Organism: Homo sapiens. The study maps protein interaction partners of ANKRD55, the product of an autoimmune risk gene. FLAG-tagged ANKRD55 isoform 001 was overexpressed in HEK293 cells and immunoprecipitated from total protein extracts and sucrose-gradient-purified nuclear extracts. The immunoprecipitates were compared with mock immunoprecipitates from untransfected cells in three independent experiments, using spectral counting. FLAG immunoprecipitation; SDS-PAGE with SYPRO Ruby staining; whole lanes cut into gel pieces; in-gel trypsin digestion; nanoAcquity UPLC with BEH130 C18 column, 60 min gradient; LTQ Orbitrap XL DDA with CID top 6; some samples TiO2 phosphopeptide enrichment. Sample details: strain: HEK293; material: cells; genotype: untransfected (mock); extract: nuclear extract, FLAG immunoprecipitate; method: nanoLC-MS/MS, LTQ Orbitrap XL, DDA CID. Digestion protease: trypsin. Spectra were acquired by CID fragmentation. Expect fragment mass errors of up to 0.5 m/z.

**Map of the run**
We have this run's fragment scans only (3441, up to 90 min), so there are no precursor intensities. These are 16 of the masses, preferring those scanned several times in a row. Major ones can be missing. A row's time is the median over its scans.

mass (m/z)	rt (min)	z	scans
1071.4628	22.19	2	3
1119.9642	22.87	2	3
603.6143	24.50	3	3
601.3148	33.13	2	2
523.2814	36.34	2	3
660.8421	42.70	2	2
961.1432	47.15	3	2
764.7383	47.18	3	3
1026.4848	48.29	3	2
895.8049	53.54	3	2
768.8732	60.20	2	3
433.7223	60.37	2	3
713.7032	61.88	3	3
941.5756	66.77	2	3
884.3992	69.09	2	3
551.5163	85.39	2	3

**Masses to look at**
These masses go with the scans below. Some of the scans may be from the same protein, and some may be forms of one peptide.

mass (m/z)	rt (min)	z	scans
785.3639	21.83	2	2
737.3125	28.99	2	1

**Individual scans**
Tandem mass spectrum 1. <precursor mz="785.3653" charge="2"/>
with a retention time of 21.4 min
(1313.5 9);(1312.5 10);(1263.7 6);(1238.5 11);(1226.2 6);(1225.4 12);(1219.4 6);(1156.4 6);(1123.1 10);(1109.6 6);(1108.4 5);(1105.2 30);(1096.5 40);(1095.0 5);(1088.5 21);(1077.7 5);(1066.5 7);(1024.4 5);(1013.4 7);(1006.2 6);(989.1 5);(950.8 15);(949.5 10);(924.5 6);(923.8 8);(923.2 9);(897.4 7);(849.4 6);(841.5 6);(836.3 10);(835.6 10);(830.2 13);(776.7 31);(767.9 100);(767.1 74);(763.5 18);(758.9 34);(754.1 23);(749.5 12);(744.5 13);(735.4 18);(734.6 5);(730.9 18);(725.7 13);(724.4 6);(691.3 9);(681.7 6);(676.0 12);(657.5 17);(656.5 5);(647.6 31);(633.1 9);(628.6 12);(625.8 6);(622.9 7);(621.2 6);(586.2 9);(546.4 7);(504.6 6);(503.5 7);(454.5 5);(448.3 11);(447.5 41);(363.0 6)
Candidate peptides:
#1 [Carbamidomethyl]-LSSEM[Oxidation]NTSTVNSAR 70%
#2 anything else 30%
Protein: Lamin-B1 (LMNB1, P20700), if the peptide is right
Assigned peaks:
(1313.5 9) y12 isotope;(1312.5 10) y12;(1263.7 6) unknown;(1238.5 11) unknown;(1226.2 6) y11 isotope;(1225.4 12) y11;(1219.4 6) unknown;(1156.4 6) unknown;(1123.1 10) unknown;(1109.6 6) unknown;(1108.4 5) unknown;(1105.2 30) unknown;(1096.5 40) y10;(1095.0 5) unknown;(1088.5 21) unknown;(1077.7 5) unknown;(1066.5 7) unknown;(1024.4 5) b9;(1013.4 7) unknown;(1006.2 6) unknown;(989.1 5) unknown;(950.8 15) unknown;(949.5 10) y9;(924.5 6) unknown;(923.8 8) unknown;(923.2 9) b8;(897.4 7) unknown;(849.4 6) unknown;(841.5 6) unknown;(836.3 10) b7;(835.6 10) y8;(830.2 13) unknown;(776.7 31) precursor-H2O²⁺;(767.9 100) unknown;(767.1 74) unknown;(763.5 18) unknown;(758.9 34) unknown;(754.1 23) unknown;(749.5 12) unknown;(744.5 13) unknown;(735.4 18) b6;(734.6 5) unknown;(730.9 18) unknown;(725.7 13) unknown;(724.4 6) unknown;(691.3 9) unknown;(681.7 6) unknown;(676.0 12) unknown;(657.5 17) unknown;(656.5 5) unknown;(647.6 31) y6;(633.1 9) unknown;(628.6 12) unknown;(625.8 6) unknown;(622.9 7) unknown;(621.2 6) b5;(586.2 9) unknown;(546.4 7) y5;(504.6 6) unknown;(503.5 7) unknown;(454.5 5) unknown;(448.3 11) unknown;(447.5 41) y4;(363.0 6) unknown

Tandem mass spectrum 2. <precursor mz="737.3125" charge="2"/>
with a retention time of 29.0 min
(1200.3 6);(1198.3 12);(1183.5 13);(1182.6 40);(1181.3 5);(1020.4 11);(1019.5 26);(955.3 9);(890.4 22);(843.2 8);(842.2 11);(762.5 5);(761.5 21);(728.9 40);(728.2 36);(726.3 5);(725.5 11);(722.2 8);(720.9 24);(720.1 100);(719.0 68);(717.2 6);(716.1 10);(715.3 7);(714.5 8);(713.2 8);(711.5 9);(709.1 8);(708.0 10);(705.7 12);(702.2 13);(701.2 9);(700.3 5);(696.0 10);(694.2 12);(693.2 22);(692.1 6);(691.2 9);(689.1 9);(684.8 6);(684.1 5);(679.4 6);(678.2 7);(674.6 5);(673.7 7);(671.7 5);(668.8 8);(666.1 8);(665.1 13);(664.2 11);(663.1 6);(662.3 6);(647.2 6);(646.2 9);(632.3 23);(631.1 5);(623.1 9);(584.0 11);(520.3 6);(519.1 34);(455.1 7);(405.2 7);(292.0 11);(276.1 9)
Candidate peptides:
#1 [Carbamidomethyl]-SM[Oxidation]YEEEINETR 85%
#2 anything else 15%
Protein: Lamin-B1 (LMNB1, P20700)
Assigned peaks:
(1200.3 6) unknown;(1198.3 12) b9;(1183.5 13) y9 isotope;(1182.6 40) y9;(1181.3 5) b9-NH3;(1020.4 11) y8 isotope;(1019.5 26) y8;(955.3 9) b7;(890.4 22) y7;(843.2 8) unknown;(842.2 11) b6;(762.5 5) y6 isotope;(761.5 21) y6;(728.9 40) unknown;(728.2 36) precursor-H2O²⁺;(726.3 5) unknown;(725.5 11) unknown;(722.2 8) unknown;(720.9 24) unknown;(720.1 100) unknown;(719.0 68) unknown;(717.2 6) unknown;(716.1 10) unknown;(715.3 7) unknown;(714.5 8) unknown;(713.2 8) b5;(711.5 9) unknown;(709.1 8) unknown;(708.0 10) unknown;(705.7 12) unknown;(702.2 13) unknown;(701.2 9) unknown;(700.3 5) unknown;(696.0 10) unknown;(694.2 12) unknown;(693.2 22) unknown;(692.1 6) unknown;(691.2 9) unknown;(689.1 9) unknown;(684.8 6) unknown;(684.1 5) unknown;(679.4 6) unknown;(678.2 7) unknown;(674.6 5) unknown;(673.7 7) unknown;(671.7 5) unknown;(668.8 8) unknown;(666.1 8) unknown;(665.1 13) unknown;(664.2 11) unknown;(663.1 6) unknown;(662.3 6) unknown;(647.2 6) unknown;(646.2 9) unknown;(632.3 23) y5;(631.1 5) unknown;(623.1 9) unknown;(584.0 11) b4;(520.3 6) y4 isotope;(519.1 34) y4;(455.1 7) b3;(405.2 7) y3;(292.0 11) b2;(276.1 9) y2

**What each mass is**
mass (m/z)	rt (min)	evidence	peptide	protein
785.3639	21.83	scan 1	[Carbamidomethyl]-LSSEM[Oxidation]NTSTVNSAR (uncertain)	LMNB1, if the peptide is right
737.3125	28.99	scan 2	[Carbamidomethyl]-SM[Oxidation]YEEEINETR	LMNB1